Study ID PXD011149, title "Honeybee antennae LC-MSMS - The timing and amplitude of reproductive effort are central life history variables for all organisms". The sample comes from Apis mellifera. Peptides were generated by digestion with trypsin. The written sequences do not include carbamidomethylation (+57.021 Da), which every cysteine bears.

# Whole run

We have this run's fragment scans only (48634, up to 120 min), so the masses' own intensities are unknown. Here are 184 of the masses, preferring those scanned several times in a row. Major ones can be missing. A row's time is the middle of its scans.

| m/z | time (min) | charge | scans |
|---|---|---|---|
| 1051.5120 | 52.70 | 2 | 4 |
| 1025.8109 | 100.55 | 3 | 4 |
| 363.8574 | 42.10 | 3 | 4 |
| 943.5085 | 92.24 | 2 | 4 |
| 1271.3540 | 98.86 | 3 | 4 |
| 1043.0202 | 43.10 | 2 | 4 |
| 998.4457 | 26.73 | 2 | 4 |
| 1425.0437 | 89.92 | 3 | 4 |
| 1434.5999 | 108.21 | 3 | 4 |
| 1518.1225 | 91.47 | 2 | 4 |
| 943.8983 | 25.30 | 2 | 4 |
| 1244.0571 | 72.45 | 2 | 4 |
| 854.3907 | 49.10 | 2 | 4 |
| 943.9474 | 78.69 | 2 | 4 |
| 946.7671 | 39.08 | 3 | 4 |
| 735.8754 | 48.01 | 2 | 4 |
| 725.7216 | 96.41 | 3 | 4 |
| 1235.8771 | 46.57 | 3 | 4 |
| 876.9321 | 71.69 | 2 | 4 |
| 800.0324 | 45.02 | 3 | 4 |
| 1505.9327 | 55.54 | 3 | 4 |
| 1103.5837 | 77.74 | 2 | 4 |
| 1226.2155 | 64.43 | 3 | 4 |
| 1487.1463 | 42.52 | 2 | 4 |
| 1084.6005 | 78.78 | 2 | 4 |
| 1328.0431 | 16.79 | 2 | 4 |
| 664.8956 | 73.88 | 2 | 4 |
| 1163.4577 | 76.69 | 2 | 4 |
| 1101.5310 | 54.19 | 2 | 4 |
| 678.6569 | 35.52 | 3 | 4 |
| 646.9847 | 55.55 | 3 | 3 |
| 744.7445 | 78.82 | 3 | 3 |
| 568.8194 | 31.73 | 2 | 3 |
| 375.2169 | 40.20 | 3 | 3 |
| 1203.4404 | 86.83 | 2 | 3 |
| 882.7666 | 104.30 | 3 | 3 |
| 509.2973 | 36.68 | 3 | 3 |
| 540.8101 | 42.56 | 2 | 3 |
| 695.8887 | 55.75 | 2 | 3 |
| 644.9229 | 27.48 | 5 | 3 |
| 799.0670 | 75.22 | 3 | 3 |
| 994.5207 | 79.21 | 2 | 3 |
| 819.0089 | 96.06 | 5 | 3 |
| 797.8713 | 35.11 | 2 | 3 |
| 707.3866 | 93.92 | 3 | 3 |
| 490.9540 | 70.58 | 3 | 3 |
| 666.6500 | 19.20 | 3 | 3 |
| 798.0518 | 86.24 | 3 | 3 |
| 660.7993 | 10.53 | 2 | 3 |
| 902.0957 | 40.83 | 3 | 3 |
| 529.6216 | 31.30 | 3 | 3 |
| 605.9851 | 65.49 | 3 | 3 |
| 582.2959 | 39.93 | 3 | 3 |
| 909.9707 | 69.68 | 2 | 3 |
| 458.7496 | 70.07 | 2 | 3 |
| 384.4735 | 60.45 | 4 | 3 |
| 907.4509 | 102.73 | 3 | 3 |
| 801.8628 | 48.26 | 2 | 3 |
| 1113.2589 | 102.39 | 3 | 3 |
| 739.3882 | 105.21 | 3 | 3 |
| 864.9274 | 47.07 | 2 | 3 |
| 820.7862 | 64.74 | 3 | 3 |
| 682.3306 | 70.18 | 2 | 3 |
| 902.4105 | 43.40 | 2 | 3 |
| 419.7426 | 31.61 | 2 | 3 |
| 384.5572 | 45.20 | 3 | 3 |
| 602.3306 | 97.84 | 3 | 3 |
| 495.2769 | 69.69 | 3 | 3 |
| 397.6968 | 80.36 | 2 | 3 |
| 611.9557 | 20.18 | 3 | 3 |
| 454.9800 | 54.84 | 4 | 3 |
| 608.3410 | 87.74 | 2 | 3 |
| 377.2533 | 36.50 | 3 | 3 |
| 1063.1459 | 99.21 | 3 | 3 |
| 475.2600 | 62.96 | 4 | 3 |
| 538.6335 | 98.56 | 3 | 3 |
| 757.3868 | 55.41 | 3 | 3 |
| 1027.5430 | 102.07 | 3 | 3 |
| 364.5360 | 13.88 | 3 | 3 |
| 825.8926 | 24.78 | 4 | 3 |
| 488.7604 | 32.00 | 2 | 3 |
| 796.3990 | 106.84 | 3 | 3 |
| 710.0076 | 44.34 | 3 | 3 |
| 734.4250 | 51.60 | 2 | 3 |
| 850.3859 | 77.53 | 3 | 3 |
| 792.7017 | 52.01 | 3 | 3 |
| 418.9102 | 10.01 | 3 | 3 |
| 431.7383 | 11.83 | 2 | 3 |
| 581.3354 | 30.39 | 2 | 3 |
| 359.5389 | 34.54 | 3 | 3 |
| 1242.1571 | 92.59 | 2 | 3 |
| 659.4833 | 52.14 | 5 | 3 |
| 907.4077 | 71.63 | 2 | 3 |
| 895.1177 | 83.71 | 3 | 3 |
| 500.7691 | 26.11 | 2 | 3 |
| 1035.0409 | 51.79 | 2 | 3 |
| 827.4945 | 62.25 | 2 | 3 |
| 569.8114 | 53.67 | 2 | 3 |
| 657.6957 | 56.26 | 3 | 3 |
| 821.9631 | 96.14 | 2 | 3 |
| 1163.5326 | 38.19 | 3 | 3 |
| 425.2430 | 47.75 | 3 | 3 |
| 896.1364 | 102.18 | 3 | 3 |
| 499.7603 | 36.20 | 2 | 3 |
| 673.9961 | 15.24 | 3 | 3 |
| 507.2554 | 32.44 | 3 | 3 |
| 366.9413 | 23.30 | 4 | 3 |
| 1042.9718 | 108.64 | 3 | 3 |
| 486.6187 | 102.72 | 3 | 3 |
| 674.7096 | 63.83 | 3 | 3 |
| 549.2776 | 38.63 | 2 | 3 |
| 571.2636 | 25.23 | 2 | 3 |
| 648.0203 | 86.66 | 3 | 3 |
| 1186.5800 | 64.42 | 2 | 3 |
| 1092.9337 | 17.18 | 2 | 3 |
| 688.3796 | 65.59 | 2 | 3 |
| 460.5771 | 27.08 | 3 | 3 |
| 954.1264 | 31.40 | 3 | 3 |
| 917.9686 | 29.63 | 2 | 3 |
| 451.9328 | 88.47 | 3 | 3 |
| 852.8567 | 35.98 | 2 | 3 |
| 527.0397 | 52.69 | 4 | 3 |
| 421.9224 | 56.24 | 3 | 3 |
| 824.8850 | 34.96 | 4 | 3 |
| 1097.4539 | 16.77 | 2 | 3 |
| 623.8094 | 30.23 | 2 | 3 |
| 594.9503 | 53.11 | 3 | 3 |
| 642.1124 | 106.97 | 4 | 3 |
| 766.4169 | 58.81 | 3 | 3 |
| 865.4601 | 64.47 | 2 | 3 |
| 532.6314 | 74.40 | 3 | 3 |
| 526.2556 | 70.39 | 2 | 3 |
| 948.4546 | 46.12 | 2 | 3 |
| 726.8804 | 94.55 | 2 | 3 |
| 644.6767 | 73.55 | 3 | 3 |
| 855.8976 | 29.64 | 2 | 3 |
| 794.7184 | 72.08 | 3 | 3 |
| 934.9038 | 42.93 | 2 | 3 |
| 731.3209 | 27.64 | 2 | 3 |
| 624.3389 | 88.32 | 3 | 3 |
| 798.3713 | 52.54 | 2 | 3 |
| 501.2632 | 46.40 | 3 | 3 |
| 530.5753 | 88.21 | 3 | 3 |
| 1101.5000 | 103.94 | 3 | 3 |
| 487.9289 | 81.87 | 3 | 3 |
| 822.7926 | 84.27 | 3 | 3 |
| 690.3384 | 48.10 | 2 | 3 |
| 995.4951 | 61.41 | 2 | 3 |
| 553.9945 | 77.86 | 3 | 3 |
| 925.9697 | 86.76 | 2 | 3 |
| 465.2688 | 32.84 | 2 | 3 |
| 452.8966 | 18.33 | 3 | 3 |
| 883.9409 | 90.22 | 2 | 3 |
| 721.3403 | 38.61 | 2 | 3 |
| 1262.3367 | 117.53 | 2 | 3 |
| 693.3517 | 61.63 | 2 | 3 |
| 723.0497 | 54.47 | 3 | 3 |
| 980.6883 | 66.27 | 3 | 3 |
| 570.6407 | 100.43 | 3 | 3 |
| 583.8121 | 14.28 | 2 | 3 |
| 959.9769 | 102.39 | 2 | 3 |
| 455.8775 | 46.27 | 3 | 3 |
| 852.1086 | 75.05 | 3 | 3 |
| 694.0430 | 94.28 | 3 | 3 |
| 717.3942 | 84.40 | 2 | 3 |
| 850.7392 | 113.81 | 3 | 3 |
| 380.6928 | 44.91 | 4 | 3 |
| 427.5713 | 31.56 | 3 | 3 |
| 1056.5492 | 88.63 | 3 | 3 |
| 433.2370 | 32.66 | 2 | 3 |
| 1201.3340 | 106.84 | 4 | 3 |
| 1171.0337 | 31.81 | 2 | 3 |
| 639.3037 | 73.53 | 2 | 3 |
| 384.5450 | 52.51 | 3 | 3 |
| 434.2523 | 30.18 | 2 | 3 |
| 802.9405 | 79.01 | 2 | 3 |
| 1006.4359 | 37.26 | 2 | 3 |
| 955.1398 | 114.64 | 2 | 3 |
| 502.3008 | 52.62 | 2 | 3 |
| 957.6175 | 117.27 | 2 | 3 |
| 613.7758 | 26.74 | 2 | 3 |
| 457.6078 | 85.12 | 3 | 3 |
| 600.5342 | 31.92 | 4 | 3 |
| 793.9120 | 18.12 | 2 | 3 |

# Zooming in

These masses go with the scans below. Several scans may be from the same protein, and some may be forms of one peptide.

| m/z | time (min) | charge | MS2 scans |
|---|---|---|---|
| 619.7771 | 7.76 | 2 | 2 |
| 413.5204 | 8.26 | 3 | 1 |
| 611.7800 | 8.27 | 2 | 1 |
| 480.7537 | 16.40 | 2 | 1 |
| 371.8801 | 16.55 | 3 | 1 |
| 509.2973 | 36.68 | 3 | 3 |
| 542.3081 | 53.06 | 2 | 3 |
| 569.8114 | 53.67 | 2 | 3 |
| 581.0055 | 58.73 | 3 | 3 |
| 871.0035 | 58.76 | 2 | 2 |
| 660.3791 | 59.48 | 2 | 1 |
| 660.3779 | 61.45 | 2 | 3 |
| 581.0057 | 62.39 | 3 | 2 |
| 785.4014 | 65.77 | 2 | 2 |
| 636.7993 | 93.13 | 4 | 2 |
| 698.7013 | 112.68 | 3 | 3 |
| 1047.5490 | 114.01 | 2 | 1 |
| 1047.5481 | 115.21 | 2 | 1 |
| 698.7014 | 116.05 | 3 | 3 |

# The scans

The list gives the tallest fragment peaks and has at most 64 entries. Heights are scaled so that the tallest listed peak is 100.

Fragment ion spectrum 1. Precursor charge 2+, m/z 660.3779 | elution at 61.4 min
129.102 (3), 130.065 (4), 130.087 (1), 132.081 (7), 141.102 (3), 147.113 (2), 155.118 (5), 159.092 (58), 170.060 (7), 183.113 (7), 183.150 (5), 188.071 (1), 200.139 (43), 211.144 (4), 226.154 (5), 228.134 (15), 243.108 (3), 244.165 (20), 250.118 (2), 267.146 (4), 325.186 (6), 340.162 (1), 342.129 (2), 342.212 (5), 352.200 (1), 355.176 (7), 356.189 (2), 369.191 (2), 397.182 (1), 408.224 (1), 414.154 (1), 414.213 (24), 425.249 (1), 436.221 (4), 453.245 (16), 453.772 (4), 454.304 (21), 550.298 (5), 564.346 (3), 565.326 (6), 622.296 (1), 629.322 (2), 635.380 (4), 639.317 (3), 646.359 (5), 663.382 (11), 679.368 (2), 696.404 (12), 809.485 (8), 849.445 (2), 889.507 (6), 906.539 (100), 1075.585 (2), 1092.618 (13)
Best hit: NLWPLNQPLPK
Probability: 0.99
Protein: Indole-3-acetaldehyde oxidase (LOC724933, A0A7M7IGD2)
Peaks accounted for: 147.11 [y1], 244.17 [y2], 454.30 [y4], 696.40 [y6], 809.49 [y7], 906.54 [y8], 453.77 [y8^2+], 1092.62 [y9], 228.13 [b2], 414.21 [b3], 129.10 [y1-18], 130.09 [y1-17], 226.15 [y2-18], 889.51 [y8-17], 1075.59 [y9-17], 397.18 [b3-17], 200.14 [a2], 183.15 [internal-PL-28], 211.14 [internal-PL], 243.11 [internal-NQ], 325.19 [internal-PLN], 340.16 [internal-NQP], 453.25 [internal-PLNQ], 550.30 [internal-PLNQP], 663.38 [internal-PLNQPL], 159.09 [W immonium]

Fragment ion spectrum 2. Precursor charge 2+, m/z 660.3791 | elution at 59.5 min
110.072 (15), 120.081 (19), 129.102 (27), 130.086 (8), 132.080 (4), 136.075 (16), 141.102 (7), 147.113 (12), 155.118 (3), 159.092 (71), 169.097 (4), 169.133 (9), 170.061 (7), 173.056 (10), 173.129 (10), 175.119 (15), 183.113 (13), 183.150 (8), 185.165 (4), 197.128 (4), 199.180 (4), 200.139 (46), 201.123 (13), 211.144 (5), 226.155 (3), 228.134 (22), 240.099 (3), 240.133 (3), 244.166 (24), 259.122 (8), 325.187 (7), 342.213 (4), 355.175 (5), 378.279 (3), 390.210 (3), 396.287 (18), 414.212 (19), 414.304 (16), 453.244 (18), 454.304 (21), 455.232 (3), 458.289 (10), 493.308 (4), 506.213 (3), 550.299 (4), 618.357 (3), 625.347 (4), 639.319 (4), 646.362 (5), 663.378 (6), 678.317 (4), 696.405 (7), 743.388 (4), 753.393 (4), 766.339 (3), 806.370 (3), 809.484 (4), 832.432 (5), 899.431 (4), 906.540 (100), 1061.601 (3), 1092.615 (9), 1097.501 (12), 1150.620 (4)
Same precursor as scan 1, but 2 min earlier. Recurring here: that scan's b3, y1, y2, y4, y6, y7, y8 and y9.
Best hit: NLWPLNQPLPK
Probability: 0.99
Protein: Indole-3-acetaldehyde oxidase (LOC724933, A0A7M7IGD2)
Peaks accounted for: 147.11 [y1], 244.17 [y2], 454.30 [y4], 696.41 [y6], 809.48 [y7], 906.54 [y8], 1092.62 [y9], 228.13 [b2], 414.21 [b3], 129.10 [y1-18], 130.09 [y1-17], 226.16 [y2-18], 200.14 [a2], 183.15 [internal-PL-28], 211.14 [internal-PL], 325.19 [internal-PLN], 453.24 [internal-PLNQ], 550.30 [internal-PLNQP], 663.38 [internal-PLNQPL], 159.09 [W immonium]

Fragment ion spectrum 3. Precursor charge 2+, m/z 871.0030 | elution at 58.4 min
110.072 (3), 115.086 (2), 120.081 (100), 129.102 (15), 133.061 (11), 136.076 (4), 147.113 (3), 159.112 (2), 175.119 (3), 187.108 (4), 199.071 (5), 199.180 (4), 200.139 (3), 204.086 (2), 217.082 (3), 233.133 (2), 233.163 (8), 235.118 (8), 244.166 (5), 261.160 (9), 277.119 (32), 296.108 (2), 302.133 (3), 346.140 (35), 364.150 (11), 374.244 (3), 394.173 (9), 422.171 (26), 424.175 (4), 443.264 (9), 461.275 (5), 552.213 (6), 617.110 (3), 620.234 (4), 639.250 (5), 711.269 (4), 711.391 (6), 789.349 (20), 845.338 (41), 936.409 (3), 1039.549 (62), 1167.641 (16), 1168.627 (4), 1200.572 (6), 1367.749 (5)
Best hit: FILSIKPENVNPTLR
Probability: 0.90
Protein: Indole-3-acetaldehyde oxidase (LOC724933, A0A7M7IGD2)
Peaks accounted for: 175.12 [y1], 1039.55 [y9], 1167.64 [y10], 1367.75 [y12], 261.16 [b2], 374.24 [b3], 461.28 [b4], 443.26 [b4-18], 233.16 [a2], 120.08 [F immonium]

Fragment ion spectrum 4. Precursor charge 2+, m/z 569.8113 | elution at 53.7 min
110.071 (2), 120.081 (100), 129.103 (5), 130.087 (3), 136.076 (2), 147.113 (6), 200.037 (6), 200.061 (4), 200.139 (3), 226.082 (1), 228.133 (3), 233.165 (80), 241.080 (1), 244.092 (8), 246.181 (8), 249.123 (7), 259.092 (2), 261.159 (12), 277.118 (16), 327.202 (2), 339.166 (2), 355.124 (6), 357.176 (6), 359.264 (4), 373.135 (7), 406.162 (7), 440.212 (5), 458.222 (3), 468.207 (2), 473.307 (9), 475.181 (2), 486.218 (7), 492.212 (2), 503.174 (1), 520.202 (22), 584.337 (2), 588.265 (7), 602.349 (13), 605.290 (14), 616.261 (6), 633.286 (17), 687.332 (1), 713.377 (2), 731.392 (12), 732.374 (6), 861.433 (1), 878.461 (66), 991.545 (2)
Best hit: FIFEENIVK
Probability: 0.99
Protein: Indole-3-acetaldehyde oxidase (LOC724933, A0A7M7IGD2)
Peaks accounted for: 147.11 [y1], 246.18 [y2], 359.26 [y3], 473.31 [y4], 602.35 [y5], 731.39 [y6], 878.46 [y7], 991.55 [y8], 261.16 [b2], 129.10 [y1-18], 130.09 [y1-17], 584.34 [y5-18], 713.38 [y6-18], 861.43 [y7-17], 233.17 [a2], 200.14 [internal-NI-28], 226.08 [internal-EN-18], 228.13 [internal-NI], 241.08 [internal-EE-18], 244.09 [internal-EN], 249.12 [internal-FE-28], 259.09 [internal-EE], 277.12 [internal-FE], 327.20 [internal-NIV], 339.17 [internal-ENI-18], 355.12 [internal-EEN-18], 357.18 [internal-ENI], 373.14 [internal-EEN], 406.16 [internal-FEE], 486.22 [internal-EENI], 520.20 [internal-FEEN], 120.08 [F immonium]

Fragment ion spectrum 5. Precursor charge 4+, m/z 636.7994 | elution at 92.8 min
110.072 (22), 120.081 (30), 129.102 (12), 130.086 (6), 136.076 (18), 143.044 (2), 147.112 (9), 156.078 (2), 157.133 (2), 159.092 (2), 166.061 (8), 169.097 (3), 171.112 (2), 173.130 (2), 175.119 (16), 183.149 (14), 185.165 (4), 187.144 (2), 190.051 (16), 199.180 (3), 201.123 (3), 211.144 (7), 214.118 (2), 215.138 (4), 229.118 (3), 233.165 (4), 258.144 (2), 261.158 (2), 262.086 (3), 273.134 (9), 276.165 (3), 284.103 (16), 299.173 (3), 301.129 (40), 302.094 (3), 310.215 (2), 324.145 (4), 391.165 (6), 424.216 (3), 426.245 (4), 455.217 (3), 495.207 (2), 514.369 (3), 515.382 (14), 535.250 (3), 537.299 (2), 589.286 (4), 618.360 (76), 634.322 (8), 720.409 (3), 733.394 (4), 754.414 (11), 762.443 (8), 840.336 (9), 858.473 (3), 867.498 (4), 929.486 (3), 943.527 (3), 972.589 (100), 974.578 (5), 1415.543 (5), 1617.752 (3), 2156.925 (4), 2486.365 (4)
Best hit: HWGNSGSNFNEYHAPIVVEQMK
Probability: 0.90
Protein: Indole-3-acetaldehyde oxidase (LOC724933, A0A7M7IGD2)
Peaks accounted for: 147.11 [y1], 535.25 [y4], 634.32 [y5], 733.39 [y6], 943.53 [y8], 324.15 [b2], 495.21 [b4], 840.34 [b8], 129.10 [y1-18], 130.09 [y1-17], 110.07 [H immonium], 120.08 [F immonium], 136.08 [Y immonium], 159.09 [W immonium]

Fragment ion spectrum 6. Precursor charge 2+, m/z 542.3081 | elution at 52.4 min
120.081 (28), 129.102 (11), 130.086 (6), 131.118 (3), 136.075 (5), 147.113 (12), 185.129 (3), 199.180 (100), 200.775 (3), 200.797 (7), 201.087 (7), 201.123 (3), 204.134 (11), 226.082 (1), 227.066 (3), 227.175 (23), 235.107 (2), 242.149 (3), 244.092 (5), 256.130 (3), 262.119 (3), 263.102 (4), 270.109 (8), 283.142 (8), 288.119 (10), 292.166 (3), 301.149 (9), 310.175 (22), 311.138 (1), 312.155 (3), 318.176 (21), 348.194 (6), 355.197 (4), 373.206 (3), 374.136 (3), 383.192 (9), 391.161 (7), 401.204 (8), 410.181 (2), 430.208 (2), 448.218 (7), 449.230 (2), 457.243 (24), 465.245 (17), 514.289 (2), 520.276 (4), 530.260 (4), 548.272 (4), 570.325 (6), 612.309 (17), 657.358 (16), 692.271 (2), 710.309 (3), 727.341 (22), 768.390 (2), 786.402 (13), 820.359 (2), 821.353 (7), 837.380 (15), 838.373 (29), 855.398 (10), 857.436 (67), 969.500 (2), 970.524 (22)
Best hit: ILAESLFYK
Probability: 0.99
Protein: Indole-3-acetaldehyde oxidase (LOC724933, A0A7M7IGD2)
Peaks accounted for: 147.11 [y1], 310.18 [y2], 457.24 [y3], 570.33 [y4], 657.36 [y5], 786.40 [y6], 857.44 [y7], 970.52 [y8], 227.18 [b2], 514.29 [b5], 129.10 [y1-18], 130.09 [y1-17], 292.17 [y2-18], 768.39 [y6-18], 199.18 [a2], 185.13 [internal-LA], 201.09 [internal-AE], 201.12 [internal-SL], 270.11 [internal-AES-18], 283.14 [internal-FY-28], 288.12 [internal-AES], 311.14 [internal-FY], 401.20 [internal-LAES], 120.08 [F immonium], 136.08 [Y immonium]
Apparently also in the isolation window: LLQDFFNGK/2 at m/z 541.29, with 204.13 [y2], 318.18 [y3], 465.25 [y4], 612.31 [y5], 727.34 [y6], 855.40 [y7]

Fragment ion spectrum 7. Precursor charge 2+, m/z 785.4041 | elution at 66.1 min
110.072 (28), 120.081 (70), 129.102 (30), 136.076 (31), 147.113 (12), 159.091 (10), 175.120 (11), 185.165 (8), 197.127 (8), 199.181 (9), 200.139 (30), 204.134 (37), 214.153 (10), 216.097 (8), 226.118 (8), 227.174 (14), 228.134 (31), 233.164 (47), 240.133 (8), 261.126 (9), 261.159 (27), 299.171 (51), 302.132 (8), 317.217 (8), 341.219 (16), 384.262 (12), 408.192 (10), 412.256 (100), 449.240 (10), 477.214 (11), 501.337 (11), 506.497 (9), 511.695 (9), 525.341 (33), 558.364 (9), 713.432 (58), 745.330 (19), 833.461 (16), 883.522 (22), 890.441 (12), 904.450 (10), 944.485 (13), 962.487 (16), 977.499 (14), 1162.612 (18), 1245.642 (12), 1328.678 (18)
Best hit: FIM(ox)SIESNMLAIGK
Probability: 0.99
Protein: Indole-3-acetaldehyde oxidase (LOC724933, A0A7M7IGD2)
Peaks accounted for: 147.11 [y1], 204.13 [y2], 317.22 [y3], 501.34 [y5], 833.46 [y8], 962.49 [y9], 1162.61 [y11], 261.16 [b2], 408.19 [b3], 129.10 [y1-18], 944.49 [y9-18], 1245.64 [y12-64], 477.21 [b4-18], 233.16 [a2], 120.08 [F immonium]

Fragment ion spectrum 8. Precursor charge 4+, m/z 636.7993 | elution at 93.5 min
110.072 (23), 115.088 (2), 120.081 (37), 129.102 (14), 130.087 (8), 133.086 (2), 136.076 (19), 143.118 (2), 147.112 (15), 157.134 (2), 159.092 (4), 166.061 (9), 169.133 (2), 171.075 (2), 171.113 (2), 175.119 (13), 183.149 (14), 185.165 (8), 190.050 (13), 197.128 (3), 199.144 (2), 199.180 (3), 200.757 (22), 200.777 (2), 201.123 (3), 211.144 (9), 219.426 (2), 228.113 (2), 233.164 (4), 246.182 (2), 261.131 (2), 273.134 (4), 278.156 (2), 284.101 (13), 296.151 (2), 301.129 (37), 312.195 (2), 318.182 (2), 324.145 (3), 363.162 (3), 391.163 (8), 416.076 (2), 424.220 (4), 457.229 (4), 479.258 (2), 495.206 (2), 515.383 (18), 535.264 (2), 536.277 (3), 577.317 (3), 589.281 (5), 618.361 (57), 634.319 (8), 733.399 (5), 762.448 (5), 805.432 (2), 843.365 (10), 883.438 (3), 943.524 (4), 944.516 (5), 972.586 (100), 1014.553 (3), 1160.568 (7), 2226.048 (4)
Same precursor as scan 5. Shared peaks include scan 5's b2, b4, y1, y5, y6 and y8.
Best hit: HWGNSGSNFNEYHAPIVVEQMK
Probability: 0.90
Protein: Indole-3-acetaldehyde oxidase (LOC724933, A0A7M7IGD2)
Peaks accounted for: 147.11 [y1], 278.16 [y2], 535.26 [y4], 634.32 [y5], 733.40 [y6], 943.52 [y8], 1014.55 [y9], 324.15 [b2], 495.21 [b4], 129.10 [y1-18], 130.09 [y1-17], 261.13 [y2-17], 363.16 [b3-18], 296.15 [a2], 110.07 [H immonium], 120.08 [F immonium], 136.08 [Y immonium], 159.09 [W immonium]

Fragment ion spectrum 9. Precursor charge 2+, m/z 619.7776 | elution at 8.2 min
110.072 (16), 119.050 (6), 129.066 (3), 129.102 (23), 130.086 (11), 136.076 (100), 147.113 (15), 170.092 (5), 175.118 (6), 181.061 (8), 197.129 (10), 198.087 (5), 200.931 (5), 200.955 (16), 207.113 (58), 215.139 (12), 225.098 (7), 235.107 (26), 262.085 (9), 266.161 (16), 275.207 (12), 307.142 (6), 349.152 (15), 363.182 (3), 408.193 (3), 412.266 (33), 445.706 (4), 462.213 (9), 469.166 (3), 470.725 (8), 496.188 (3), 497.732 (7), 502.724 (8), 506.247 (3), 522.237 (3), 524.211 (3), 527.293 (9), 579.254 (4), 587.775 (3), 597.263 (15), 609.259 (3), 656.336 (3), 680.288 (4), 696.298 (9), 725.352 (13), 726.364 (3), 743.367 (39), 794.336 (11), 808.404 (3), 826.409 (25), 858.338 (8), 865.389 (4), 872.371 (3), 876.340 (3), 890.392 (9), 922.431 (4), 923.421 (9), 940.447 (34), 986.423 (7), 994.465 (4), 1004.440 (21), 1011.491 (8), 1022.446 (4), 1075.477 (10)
Best hit: YANM(ox)SEDHKK
Probability: 0.99
Protein: Indole-3-acetaldehyde oxidase (LOC724933, A0A7M7IGD2)
Peaks accounted for: 147.11 [y1], 275.21 [y2], 412.27 [y3], 527.29 [y4], 656.34 [y5], 743.37 [y6], 890.39 [y7], 445.71 [y7^2+], 1004.44 [y8], 502.72 [y8^2+], 1075.48 [y9], 235.11 [b2], 349.15 [b3], 496.19 [b4], 129.10 [y1-18], 130.09 [y1-17], 725.35 [y6-18], 363.18 [y6-18^2+], 826.41 [y7-64], 940.45 [y8-64], 986.42 [y8-18], 470.73 [y8-64^2+], 1011.49 [y9-64], 207.11 [a2], 587.78 [prec-64^2+], 262.09 [internal-NM(ox)], 266.16 [internal-HK], 469.17 [internal-SEDH], 110.07 [H immonium], 136.08 [Y immonium]

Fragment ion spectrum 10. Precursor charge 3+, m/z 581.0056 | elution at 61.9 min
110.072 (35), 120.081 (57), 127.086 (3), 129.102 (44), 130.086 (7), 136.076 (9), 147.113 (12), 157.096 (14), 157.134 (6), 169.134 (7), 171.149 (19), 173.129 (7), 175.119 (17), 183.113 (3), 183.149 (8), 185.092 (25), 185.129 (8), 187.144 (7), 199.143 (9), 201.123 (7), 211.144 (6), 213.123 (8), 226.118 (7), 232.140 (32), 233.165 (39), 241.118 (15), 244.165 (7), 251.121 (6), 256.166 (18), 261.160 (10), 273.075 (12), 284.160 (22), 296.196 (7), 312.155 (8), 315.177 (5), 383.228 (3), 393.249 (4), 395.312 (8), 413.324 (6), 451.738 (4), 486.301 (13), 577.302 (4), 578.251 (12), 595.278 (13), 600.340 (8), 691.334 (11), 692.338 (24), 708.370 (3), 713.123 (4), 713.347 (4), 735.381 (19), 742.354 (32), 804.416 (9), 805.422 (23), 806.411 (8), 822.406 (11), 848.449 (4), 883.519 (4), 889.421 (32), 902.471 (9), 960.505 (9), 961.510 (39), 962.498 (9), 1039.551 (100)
The same neutral mass as scan 3, at another charge, but 3 min later. Shared peaks include that scan's b2, y1 and y9.
Best hit: FILSIKPENVNPTLR
Probability: 0.90
Protein: Indole-3-acetaldehyde oxidase (LOC724933, A0A7M7IGD2)
Peaks accounted for: 175.12 [y1], 486.30 [y4], 600.34 [y5], 1039.55 [y9], 261.16 [b2], 233.17 [a2], 120.08 [F immonium]
Apparently also in the isolation window: VVGVLLGCWR/2 at m/z 579.83, with 199.14 [b2], 256.17 [b3], 578.25 [y4], 691.33 [y5], 804.42 [y6], 960.51 [y8]

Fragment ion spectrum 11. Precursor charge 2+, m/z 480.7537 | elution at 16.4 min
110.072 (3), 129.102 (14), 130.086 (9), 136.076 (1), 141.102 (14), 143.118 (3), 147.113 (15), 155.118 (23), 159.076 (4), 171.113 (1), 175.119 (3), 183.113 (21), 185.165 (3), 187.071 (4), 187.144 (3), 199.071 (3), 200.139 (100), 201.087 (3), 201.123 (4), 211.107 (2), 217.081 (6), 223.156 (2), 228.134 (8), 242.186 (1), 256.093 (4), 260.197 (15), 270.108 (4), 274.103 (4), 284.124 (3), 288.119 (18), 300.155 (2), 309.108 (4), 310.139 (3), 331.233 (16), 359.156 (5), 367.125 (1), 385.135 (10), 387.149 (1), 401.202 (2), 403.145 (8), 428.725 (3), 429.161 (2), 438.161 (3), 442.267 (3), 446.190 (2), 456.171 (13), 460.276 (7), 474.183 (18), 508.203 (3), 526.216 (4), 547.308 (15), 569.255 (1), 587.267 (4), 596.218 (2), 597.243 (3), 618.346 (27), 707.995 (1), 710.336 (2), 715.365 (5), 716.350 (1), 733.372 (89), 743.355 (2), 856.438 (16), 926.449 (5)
Best hit: NIDASEALK
Probability: 0.99
Protein: Indole-3-acetaldehyde oxidase (LOC724933, A0A7M7IGD2)
Peaks accounted for: 147.11 [y1], 260.20 [y2], 331.23 [y3], 460.28 [y4], 547.31 [y5], 618.35 [y6], 733.37 [y7], 228.13 [b2], 129.10 [y1-18], 130.09 [y1-17], 242.19 [y2-18], 442.27 [y4-18], 715.37 [y7-18], 716.35 [y7-17], 211.11 [b2-17], 200.14 [a2], 159.08 [internal-AS], 187.07 [internal-DA], 199.07 [internal-SE-18], 201.09 [internal-EA], 217.08 [internal-SE], 256.09 [internal-DAS-18], 270.11 [internal-ASE-18], 274.10 [internal-DAS], 288.12 [internal-ASE], 300.16 [internal-IDA], 359.16 [internal-ASEA], 401.20 [internal-SEAL], 403.15 [internal-DASE]

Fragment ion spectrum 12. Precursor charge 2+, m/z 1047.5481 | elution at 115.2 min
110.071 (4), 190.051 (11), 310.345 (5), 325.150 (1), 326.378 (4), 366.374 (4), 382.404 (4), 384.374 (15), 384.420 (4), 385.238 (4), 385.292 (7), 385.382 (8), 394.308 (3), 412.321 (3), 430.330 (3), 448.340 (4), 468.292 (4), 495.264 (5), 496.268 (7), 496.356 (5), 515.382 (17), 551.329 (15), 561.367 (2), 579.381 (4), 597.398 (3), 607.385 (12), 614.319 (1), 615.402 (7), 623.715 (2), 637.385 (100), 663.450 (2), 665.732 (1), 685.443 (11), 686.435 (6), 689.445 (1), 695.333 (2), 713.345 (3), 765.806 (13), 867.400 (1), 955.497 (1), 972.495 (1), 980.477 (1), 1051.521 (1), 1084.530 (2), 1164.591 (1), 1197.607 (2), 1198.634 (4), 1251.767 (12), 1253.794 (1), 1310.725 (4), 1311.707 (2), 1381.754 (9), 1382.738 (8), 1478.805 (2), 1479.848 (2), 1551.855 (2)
Best hit: APGSTEGIAIIENIMEHIAK
Probability: 0.90
Protein: Indole-3-acetaldehyde oxidase (LOC724933, A0A7M7IGD2)
Peaks accounted for: 468.29 [y4], 955.50 [y8], 1084.53 [y9], 1197.61 [y10], 1310.73 [y11], 1381.75 [y12], 1551.86 [y14], 713.35 [b8], 695.33 [b8-18], 110.07 [H immonium]

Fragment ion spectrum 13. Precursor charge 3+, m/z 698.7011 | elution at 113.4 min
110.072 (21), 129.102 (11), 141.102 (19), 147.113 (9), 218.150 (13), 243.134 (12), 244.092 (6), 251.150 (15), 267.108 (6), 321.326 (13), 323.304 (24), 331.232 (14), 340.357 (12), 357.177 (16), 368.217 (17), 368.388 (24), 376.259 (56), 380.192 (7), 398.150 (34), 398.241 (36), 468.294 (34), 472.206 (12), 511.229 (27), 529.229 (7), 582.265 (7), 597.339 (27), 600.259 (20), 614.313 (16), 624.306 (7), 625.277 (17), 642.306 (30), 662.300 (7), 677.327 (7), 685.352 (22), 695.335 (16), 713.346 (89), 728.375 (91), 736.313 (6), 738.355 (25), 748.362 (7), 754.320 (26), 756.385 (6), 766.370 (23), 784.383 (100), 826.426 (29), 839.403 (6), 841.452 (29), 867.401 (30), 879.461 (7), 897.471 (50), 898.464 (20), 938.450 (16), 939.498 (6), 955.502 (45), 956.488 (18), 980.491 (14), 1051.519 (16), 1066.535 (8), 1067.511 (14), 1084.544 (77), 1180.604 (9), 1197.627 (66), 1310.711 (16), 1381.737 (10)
The same neutral mass as scan 12, at another charge, but 2 min earlier. Shared peaks include scan 12's b8, y4, y8, y9, y10, y11 and y12.
Best hit: APGSTEGIAIIENIMEHIAK
Probability: 0.95
Protein: Indole-3-acetaldehyde oxidase (LOC724933, A0A7M7IGD2)
Peaks accounted for: 147.11 [y1], 218.15 [y2], 331.23 [y3], 468.29 [y4], 597.34 [y5], 728.38 [y6], 841.45 [y7], 955.50 [y8], 1084.54 [y9], 1197.63 [y10], 1310.71 [y11], 1381.74 [y12], 600.26 [b7], 713.35 [b8], 784.38 [b9], 897.47 [b10], 129.10 [y1-18], 1066.54 [y9-18], 1067.51 [y9-17], 1180.60 [y10-17], 695.34 [b8-18], 766.37 [b9-18], 879.46 [b10-18], 141.10 [a2], 685.35 [a8], 756.39 [a9], 243.13 [internal-IE], 244.09 [internal-EN], 251.15 [internal-HI], 267.11 [internal-EH], 357.18 [internal-IEN], 380.19 [internal-EHI], 398.15 [internal-MEH], 472.21 [internal-PGSTE], 511.23 [internal-IMEH], 529.23 [internal-PGSTEG], 110.07 [H immonium]

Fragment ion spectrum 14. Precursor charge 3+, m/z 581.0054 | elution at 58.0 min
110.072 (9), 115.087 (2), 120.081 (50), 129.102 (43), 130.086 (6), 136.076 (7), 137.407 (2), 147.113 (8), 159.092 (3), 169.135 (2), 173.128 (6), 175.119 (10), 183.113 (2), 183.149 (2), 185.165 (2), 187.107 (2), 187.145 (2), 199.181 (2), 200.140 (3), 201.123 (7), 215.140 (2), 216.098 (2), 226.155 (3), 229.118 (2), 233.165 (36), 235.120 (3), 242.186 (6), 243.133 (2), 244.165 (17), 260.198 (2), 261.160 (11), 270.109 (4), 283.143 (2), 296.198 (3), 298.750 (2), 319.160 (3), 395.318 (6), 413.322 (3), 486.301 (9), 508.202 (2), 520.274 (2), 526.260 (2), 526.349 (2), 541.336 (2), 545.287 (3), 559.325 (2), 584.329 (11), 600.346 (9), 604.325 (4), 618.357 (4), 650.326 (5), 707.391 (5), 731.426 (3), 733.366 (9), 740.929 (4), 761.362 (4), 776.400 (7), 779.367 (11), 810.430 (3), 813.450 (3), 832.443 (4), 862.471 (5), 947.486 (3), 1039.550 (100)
Same precursor as scan 10, but 4 min earlier. The peaks in common include that scan's b2, y1, y4, y5 and y9.
Best hit: FILSIKPENVNPTLR
Probability: 0.99
Protein: Indole-3-acetaldehyde oxidase (LOC724933, A0A7M7IGD2)
Peaks accounted for: 175.12 [y1], 486.30 [y4], 600.35 [y5], 813.45 [y7], 1039.55 [y9], 520.27 [y9^2+], 584.33 [y10^2+], 740.93 [y13^2+], 261.16 [b2], 233.17 [a2], 173.13 [internal-LS-28], 183.11 [internal-LS-18], 187.15 [internal-TL-28], 201.12 [internal-LS], 215.14 [internal-TL], 226.16 [internal-KP], 242.19 [internal-IK], 120.08 [F immonium]

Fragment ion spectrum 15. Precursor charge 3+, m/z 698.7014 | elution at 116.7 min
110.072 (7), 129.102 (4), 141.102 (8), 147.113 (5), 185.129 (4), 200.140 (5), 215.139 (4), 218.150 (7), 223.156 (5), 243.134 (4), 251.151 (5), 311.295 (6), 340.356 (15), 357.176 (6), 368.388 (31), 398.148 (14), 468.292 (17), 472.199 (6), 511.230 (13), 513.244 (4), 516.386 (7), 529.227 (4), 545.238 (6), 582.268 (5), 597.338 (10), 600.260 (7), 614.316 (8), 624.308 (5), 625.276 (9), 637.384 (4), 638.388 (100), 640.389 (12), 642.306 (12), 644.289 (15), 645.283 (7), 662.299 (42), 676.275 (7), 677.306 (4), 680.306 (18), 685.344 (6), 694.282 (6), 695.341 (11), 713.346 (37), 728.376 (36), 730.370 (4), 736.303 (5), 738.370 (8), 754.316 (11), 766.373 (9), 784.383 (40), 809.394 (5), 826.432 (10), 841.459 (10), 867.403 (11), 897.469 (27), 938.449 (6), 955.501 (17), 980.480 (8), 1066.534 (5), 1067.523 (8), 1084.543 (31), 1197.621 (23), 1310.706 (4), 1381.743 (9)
The same neutral mass as scan 12, in a different charge state, but 2 min later. The peaks in common include scan 12's b8, y4, y8, y9, y10, y11 and y12.
Best hit: APGSTEGIAIIENIMEHIAK
Probability: 0.98
Protein: Indole-3-acetaldehyde oxidase (LOC724933, A0A7M7IGD2)
Peaks accounted for: 147.11 [y1], 218.15 [y2], 468.29 [y4], 597.34 [y5], 728.38 [y6], 841.46 [y7], 955.50 [y8], 1084.54 [y9], 1197.62 [y10], 1310.71 [y11], 1381.74 [y12], 600.26 [b7], 713.35 [b8], 784.38 [b9], 897.47 [b10], 129.10 [y1-18], 200.14 [y2-18], 1066.53 [y9-18], 1067.52 [y9-17], 695.34 [b8-18], 766.37 [b9-18], 141.10 [a2], 185.13 [internal-IA], 215.14 [internal-IE-28], 223.16 [internal-HI-28], 243.13 [internal-IE], 251.15 [internal-HI], 357.18 [internal-IEN], 398.15 [internal-MEH], 511.23 [internal-IMEH], 529.23 [internal-PGSTEG], 110.07 [H immonium]

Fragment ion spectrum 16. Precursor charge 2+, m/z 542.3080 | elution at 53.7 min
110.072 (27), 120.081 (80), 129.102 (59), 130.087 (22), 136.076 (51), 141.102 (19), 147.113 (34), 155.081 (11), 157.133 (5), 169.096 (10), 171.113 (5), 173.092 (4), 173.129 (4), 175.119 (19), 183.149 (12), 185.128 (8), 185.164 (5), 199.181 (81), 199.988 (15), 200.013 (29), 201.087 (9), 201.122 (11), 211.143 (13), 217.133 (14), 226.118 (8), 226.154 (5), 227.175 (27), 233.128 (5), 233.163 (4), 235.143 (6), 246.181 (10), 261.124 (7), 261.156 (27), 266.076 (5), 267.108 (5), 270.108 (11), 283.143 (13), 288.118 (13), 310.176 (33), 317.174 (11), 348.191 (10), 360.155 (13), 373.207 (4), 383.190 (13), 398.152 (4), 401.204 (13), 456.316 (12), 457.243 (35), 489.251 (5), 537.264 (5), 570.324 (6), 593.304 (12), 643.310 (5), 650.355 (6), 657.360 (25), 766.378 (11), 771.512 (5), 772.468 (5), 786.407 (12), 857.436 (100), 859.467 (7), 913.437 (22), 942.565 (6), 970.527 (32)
Same precursor as scan 6. Shared peaks include scan 6's y1, y2, y3, y4, y5, y6, y7 and y8.
Best hit: ILAESLFYK
Probability: 0.99
Protein: Indole-3-acetaldehyde oxidase (LOC724933, A0A7M7IGD2)
Peaks accounted for: 147.11 [y1], 310.18 [y2], 457.24 [y3], 570.32 [y4], 657.36 [y5], 786.41 [y6], 857.44 [y7], 970.53 [y8], 227.18 [b2], 129.10 [y1-18], 130.09 [y1-17], 199.18 [a2], 157.13 [internal-LA-28], 173.09 [internal-AE-28], 173.13 [internal-SL-28], 185.13 [internal-LA], 201.09 [internal-AE], 201.12 [internal-SL], 270.11 [internal-AES-18], 288.12 [internal-AES], 348.19 [internal-SLF], 401.20 [internal-LAES], 120.08 [F immonium], 136.08 [Y immonium]

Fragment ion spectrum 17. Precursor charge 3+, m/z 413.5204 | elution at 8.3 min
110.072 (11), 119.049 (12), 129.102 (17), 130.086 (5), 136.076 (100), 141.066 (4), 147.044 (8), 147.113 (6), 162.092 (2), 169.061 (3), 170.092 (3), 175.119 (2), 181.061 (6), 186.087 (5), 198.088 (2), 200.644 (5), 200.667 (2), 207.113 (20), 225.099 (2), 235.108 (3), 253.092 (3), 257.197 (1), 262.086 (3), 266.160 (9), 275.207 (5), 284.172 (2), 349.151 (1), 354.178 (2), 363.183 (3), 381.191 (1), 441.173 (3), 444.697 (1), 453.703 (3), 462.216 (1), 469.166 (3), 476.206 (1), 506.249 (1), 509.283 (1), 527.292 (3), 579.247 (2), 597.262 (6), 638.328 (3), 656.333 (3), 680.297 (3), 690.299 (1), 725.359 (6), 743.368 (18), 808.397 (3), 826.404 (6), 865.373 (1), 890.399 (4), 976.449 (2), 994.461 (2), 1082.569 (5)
Same neutral mass as scan 9, at another charge and at about the same time. Recurring here: that scan's b2, b3, y1, y2, y4, y5, y6 and y7.
Best hit: YANM(ox)SEDHKK
Probability: 0.99
Protein: Indole-3-acetaldehyde oxidase (LOC724933, A0A7M7IGD2)
Peaks accounted for: 147.11 [y1], 275.21 [y2], 527.29 [y4], 656.33 [y5], 743.37 [y6], 890.40 [y7], 235.11 [b2], 349.15 [b3], 129.10 [y1-18], 130.09 [y1-17], 257.20 [y2-18], 509.28 [y4-18], 638.33 [y5-18], 725.36 [y6-18], 363.18 [y6-18^2+], 826.40 [y7-64], 207.11 [a2], 186.09 [internal-AN], 225.10 [internal-DH-28], 253.09 [internal-DH], 262.09 [internal-NM(ox)], 266.16 [internal-HK], 469.17 [internal-SEDH], 110.07 [H immonium], 136.08 [Y immonium]

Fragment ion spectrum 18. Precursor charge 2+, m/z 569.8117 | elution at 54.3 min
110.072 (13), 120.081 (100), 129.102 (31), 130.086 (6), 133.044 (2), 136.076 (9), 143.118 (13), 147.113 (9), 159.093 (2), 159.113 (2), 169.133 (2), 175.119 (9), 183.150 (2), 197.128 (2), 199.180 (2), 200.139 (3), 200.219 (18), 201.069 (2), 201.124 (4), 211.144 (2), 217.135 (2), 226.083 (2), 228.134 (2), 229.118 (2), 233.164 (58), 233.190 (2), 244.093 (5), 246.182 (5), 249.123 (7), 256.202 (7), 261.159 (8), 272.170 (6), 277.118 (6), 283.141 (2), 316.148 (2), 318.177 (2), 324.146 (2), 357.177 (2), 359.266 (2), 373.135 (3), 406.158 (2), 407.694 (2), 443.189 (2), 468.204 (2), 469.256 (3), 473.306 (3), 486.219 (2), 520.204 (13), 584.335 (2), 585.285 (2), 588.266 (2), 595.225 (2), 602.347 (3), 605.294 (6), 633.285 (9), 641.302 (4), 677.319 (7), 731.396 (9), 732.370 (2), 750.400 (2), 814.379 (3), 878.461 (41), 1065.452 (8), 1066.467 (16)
Same precursor as scan 4. Shared peaks include that scan's b2, y1, y2, y3, y4, y5, y6 and y7.
Best hit: FIFEENIVK
Probability: 0.99
Protein: Indole-3-acetaldehyde oxidase (LOC724933, A0A7M7IGD2)
Peaks accounted for: 147.11 [y1], 246.18 [y2], 359.27 [y3], 473.31 [y4], 602.35 [y5], 731.40 [y6], 878.46 [y7], 261.16 [b2], 129.10 [y1-18], 130.09 [y1-17], 584.34 [y5-18], 233.16 [a2], 200.14 [internal-NI-28], 226.08 [internal-EN-18], 228.13 [internal-NI], 244.09 [internal-EN], 249.12 [internal-FE-28], 277.12 [internal-FE], 357.18 [internal-ENI], 373.14 [internal-EEN], 406.16 [internal-FEE], 486.22 [internal-EENI], 520.20 [internal-FEEN], 120.08 [F immonium]

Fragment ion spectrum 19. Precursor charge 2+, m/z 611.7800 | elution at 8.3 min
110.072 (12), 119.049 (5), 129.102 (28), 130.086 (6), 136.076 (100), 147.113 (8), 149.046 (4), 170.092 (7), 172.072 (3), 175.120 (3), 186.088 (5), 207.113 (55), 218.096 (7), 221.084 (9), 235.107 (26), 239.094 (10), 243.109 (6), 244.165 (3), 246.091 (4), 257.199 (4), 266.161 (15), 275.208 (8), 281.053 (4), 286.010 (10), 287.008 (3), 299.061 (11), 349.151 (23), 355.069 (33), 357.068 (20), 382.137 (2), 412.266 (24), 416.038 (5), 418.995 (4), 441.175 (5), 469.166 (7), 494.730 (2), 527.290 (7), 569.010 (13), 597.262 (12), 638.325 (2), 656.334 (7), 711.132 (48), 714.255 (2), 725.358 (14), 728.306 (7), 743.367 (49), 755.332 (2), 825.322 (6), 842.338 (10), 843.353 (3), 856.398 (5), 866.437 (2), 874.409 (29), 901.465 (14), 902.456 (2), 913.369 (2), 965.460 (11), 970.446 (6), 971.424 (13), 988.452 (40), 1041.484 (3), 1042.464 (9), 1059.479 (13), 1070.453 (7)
Relative to scan 17, the neutral mass is about 15.99 Da lighter. Shared peaks include scan 17's b2, b3, y1, y2, y4, y5 and y6. Shifted by that mass: scan 17's y7 to 874.41.
Best hit: YANMSEDHKK
Probability: 0.99
Protein: Indole-3-acetaldehyde oxidase (LOC724933, A0A7M7IGD2)
Peaks accounted for: 147.11 [y1], 275.21 [y2], 412.27 [y3], 527.29 [y4], 656.33 [y5], 743.37 [y6], 874.41 [y7], 988.45 [y8], 494.73 [y8^2+], 1059.48 [y9], 235.11 [b2], 349.15 [b3], 129.10 [y1-18], 130.09 [y1-17], 257.20 [y2-18], 638.33 [y5-18], 725.36 [y6-18], 856.40 [y7-18], 970.45 [y8-18], 971.42 [y8-17], 1041.48 [y9-18], 1042.46 [y9-17], 207.11 [a2], 186.09 [internal-AN], 218.10 [internal-NM-28], 246.09 [internal-NM], 266.16 [internal-HK], 382.14 [internal-EDH], 469.17 [internal-SEDH], 110.07 [H immonium], 136.08 [Y immonium]

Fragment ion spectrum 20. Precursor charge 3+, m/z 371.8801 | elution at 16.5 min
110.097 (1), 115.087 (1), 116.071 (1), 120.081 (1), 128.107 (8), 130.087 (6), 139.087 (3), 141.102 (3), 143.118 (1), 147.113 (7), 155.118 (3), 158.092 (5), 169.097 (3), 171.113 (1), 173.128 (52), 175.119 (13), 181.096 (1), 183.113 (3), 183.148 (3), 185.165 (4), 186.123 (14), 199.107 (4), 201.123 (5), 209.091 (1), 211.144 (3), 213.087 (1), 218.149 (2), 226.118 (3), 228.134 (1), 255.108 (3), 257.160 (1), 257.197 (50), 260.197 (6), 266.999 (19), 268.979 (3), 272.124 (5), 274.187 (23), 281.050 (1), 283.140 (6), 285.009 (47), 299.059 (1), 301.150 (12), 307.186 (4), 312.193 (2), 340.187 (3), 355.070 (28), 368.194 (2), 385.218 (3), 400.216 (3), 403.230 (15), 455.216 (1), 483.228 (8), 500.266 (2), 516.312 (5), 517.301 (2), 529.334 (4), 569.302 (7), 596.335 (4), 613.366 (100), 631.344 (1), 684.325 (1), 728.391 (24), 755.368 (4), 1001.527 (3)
Best hit: TVGKDPLEVR
Probability: 0.99
Protein: Indole-3-acetaldehyde oxidase (LOC724933, A0A7M7IGD2)
Peaks accounted for: 175.12 [y1], 274.19 [y2], 403.23 [y3], 516.31 [y4], 613.37 [y5], 307.19 [y5^2+], 728.39 [y6], 201.12 [b2], 158.09 [y1-17], 257.16 [y2-17], 385.22 [y3-18], 596.34 [y5-17], 183.11 [b2-18], 173.13 [a2], 183.15 [internal-PL-28], 186.12 [internal-GK], 211.14 [internal-PL], 213.09 [internal-DP], 301.15 [internal-GKD], 340.19 [internal-PLE], 400.22 [internal-VGKD], 455.22 [internal-DPLE]

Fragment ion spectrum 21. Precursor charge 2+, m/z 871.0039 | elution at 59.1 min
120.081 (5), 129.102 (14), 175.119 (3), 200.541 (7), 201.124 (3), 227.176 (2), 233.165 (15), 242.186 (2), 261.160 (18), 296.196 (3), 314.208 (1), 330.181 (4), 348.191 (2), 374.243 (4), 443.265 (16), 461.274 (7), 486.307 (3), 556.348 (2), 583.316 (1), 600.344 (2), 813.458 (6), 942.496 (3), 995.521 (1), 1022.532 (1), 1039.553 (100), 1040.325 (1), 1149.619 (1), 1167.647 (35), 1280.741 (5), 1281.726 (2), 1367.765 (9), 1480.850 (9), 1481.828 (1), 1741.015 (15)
The same neutral mass as scan 14, in a different charge state. Recurring here: that scan's b2, y1, y4, y5, y7 and y9.
Best hit: FILSIKPENVNPTLR
Probability: 0.99
Protein: Indole-3-acetaldehyde oxidase (LOC724933, A0A7M7IGD2)
Peaks accounted for: 175.12 [y1], 486.31 [y4], 600.34 [y5], 813.46 [y7], 942.50 [y8], 1039.55 [y9], 1167.65 [y10], 1280.74 [y11], 1367.77 [y12], 1480.85 [y13], 261.16 [b2], 374.24 [b3], 461.27 [b4], 583.32 [y5-17], 1022.53 [y9-17], 443.27 [b4-18], 556.35 [b5-18], 233.17 [a2], 201.12 [internal-LS], 227.18 [internal-IL], 242.19 [internal-IK], 296.20 [internal-ILS-18], 314.21 [internal-ILS], 120.08 [F immonium]

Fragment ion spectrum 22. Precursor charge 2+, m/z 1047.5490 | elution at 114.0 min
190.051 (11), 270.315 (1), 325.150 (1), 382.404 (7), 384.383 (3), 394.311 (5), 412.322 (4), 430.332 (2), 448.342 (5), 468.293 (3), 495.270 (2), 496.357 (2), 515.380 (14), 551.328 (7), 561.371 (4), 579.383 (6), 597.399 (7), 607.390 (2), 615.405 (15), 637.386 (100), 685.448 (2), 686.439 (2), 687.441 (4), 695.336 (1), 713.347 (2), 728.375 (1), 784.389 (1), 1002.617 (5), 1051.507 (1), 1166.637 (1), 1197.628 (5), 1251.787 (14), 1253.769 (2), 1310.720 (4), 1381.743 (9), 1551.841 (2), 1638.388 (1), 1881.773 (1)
Same neutral mass as scan 15, at another charge, but 3 min earlier. Recurring here: that scan's b8, b9, y4, y6, y10, y11 and y12.
Best hit: APGSTEGIAIIENIMEHIAK
Probability: 0.90
Protein: Indole-3-acetaldehyde oxidase (LOC724933, A0A7M7IGD2)
Peaks accounted for: 468.29 [y4], 728.38 [y6], 1197.63 [y10], 1310.72 [y11], 1381.74 [y12], 1551.84 [y14], 713.35 [b8], 784.39 [b9], 695.34 [b8-18]

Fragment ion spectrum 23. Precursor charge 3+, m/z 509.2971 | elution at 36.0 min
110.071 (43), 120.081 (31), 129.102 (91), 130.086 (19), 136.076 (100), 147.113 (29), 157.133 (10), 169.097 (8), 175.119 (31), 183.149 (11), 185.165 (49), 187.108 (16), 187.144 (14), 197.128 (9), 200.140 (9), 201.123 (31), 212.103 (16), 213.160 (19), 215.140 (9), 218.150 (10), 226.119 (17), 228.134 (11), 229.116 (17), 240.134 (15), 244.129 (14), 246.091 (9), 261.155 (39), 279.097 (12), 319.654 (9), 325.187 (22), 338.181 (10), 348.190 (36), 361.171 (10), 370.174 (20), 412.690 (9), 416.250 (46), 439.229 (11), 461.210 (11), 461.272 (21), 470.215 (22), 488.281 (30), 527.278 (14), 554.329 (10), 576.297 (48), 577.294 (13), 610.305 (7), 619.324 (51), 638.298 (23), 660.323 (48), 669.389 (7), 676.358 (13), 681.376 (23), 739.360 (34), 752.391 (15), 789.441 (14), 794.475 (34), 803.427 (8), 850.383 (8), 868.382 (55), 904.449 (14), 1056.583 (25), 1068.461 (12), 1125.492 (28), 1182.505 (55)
Best hit: VLEKPNIIMGGINK
Probability: 0.99
Protein: Indole-3-acetaldehyde oxidase (LOC724933, A0A7M7IGD2)
Peaks accounted for: 147.11 [y1], 261.16 [y2], 488.28 [y5], 619.32 [y6], 1056.58 [y10], 213.16 [b2], 794.48 [b7], 129.10 [y1-18], 130.09 [y1-17], 244.13 [y2-17], 681.38 [b13-18^2+], 185.17 [a2], 228.13 [internal-GGI], 246.09 [internal-MGG], 325.19 [internal-PNI]
Apparently also in the isolation window: GTRGEHTEAEGGIYDISNK/4 at m/z 509.24, with 348.19 [y3], 461.27 [y4], 576.30 [y5], 638.30 [b6], 739.36 [y6], 1068.46 [b10], 1125.49 [b11], 1182.51 [b12]

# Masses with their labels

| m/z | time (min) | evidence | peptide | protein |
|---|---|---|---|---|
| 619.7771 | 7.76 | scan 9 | YANM(ox)SEDHKK | Indole-3-acetaldehyde oxidase (A0A7M7IGD2) |
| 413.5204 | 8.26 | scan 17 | YANM(ox)SEDHKK | Indole-3-acetaldehyde oxidase (A0A7M7IGD2) |
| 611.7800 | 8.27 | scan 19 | YANMSEDHKK | Indole-3-acetaldehyde oxidase (A0A7M7IGD2) |
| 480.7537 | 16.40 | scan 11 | NIDASEALK | Indole-3-acetaldehyde oxidase (A0A7M7IGD2) |
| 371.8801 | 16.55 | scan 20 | TVGKDPLEVR | Indole-3-acetaldehyde oxidase (A0A7M7IGD2) |
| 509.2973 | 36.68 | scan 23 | VLEKPNIIMGGINK | Indole-3-acetaldehyde oxidase (A0A7M7IGD2) |
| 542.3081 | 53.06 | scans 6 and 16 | ILAESLFYK | Indole-3-acetaldehyde oxidase (A0A7M7IGD2) |
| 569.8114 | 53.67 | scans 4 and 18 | FIFEENIVK | Indole-3-acetaldehyde oxidase (A0A7M7IGD2) |
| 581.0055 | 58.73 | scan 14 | FILSIKPENVNPTLR | Indole-3-acetaldehyde oxidase (A0A7M7IGD2) |
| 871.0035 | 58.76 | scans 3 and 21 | FILSIKPENVNPTLR | Indole-3-acetaldehyde oxidase (A0A7M7IGD2) |
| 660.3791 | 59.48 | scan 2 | NLWPLNQPLPK | Indole-3-acetaldehyde oxidase (A0A7M7IGD2) |
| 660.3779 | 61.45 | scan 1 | NLWPLNQPLPK | Indole-3-acetaldehyde oxidase (A0A7M7IGD2) |
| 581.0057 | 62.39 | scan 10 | FILSIKPENVNPTLR | Indole-3-acetaldehyde oxidase (A0A7M7IGD2) |
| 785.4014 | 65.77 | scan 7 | FIM(ox)SIESNMLAIGK | Indole-3-acetaldehyde oxidase (A0A7M7IGD2) |
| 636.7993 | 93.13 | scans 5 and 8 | HWGNSGSNFNEYHAPIVVEQMK | Indole-3-acetaldehyde oxidase (A0A7M7IGD2) |
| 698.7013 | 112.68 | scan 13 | APGSTEGIAIIENIMEHIAK | Indole-3-acetaldehyde oxidase (A0A7M7IGD2) |
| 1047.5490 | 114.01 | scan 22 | APGSTEGIAIIENIMEHIAK | Indole-3-acetaldehyde oxidase (A0A7M7IGD2) |
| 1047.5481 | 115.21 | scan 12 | APGSTEGIAIIENIMEHIAK | Indole-3-acetaldehyde oxidase (A0A7M7IGD2) |
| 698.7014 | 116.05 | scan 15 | APGSTEGIAIIENIMEHIAK | Indole-3-acetaldehyde oxidase (A0A7M7IGD2) |

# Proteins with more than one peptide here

- Scans 1, 2, 3, 4, 5, 6, 7, 8, 9, 10, 11, 12, 13, 14, 15, 16, 17, 18, 19, 20, 21, 22 and 23: 11 peptides of Indole-3-acetaldehyde oxidase (LOC724933, A0A7M7IGD2). These scans cover residues 431-444, 460-468, 494-517, 539-549, 589-597, 803-816, 841-862 and 889-928 of its 1270 residues.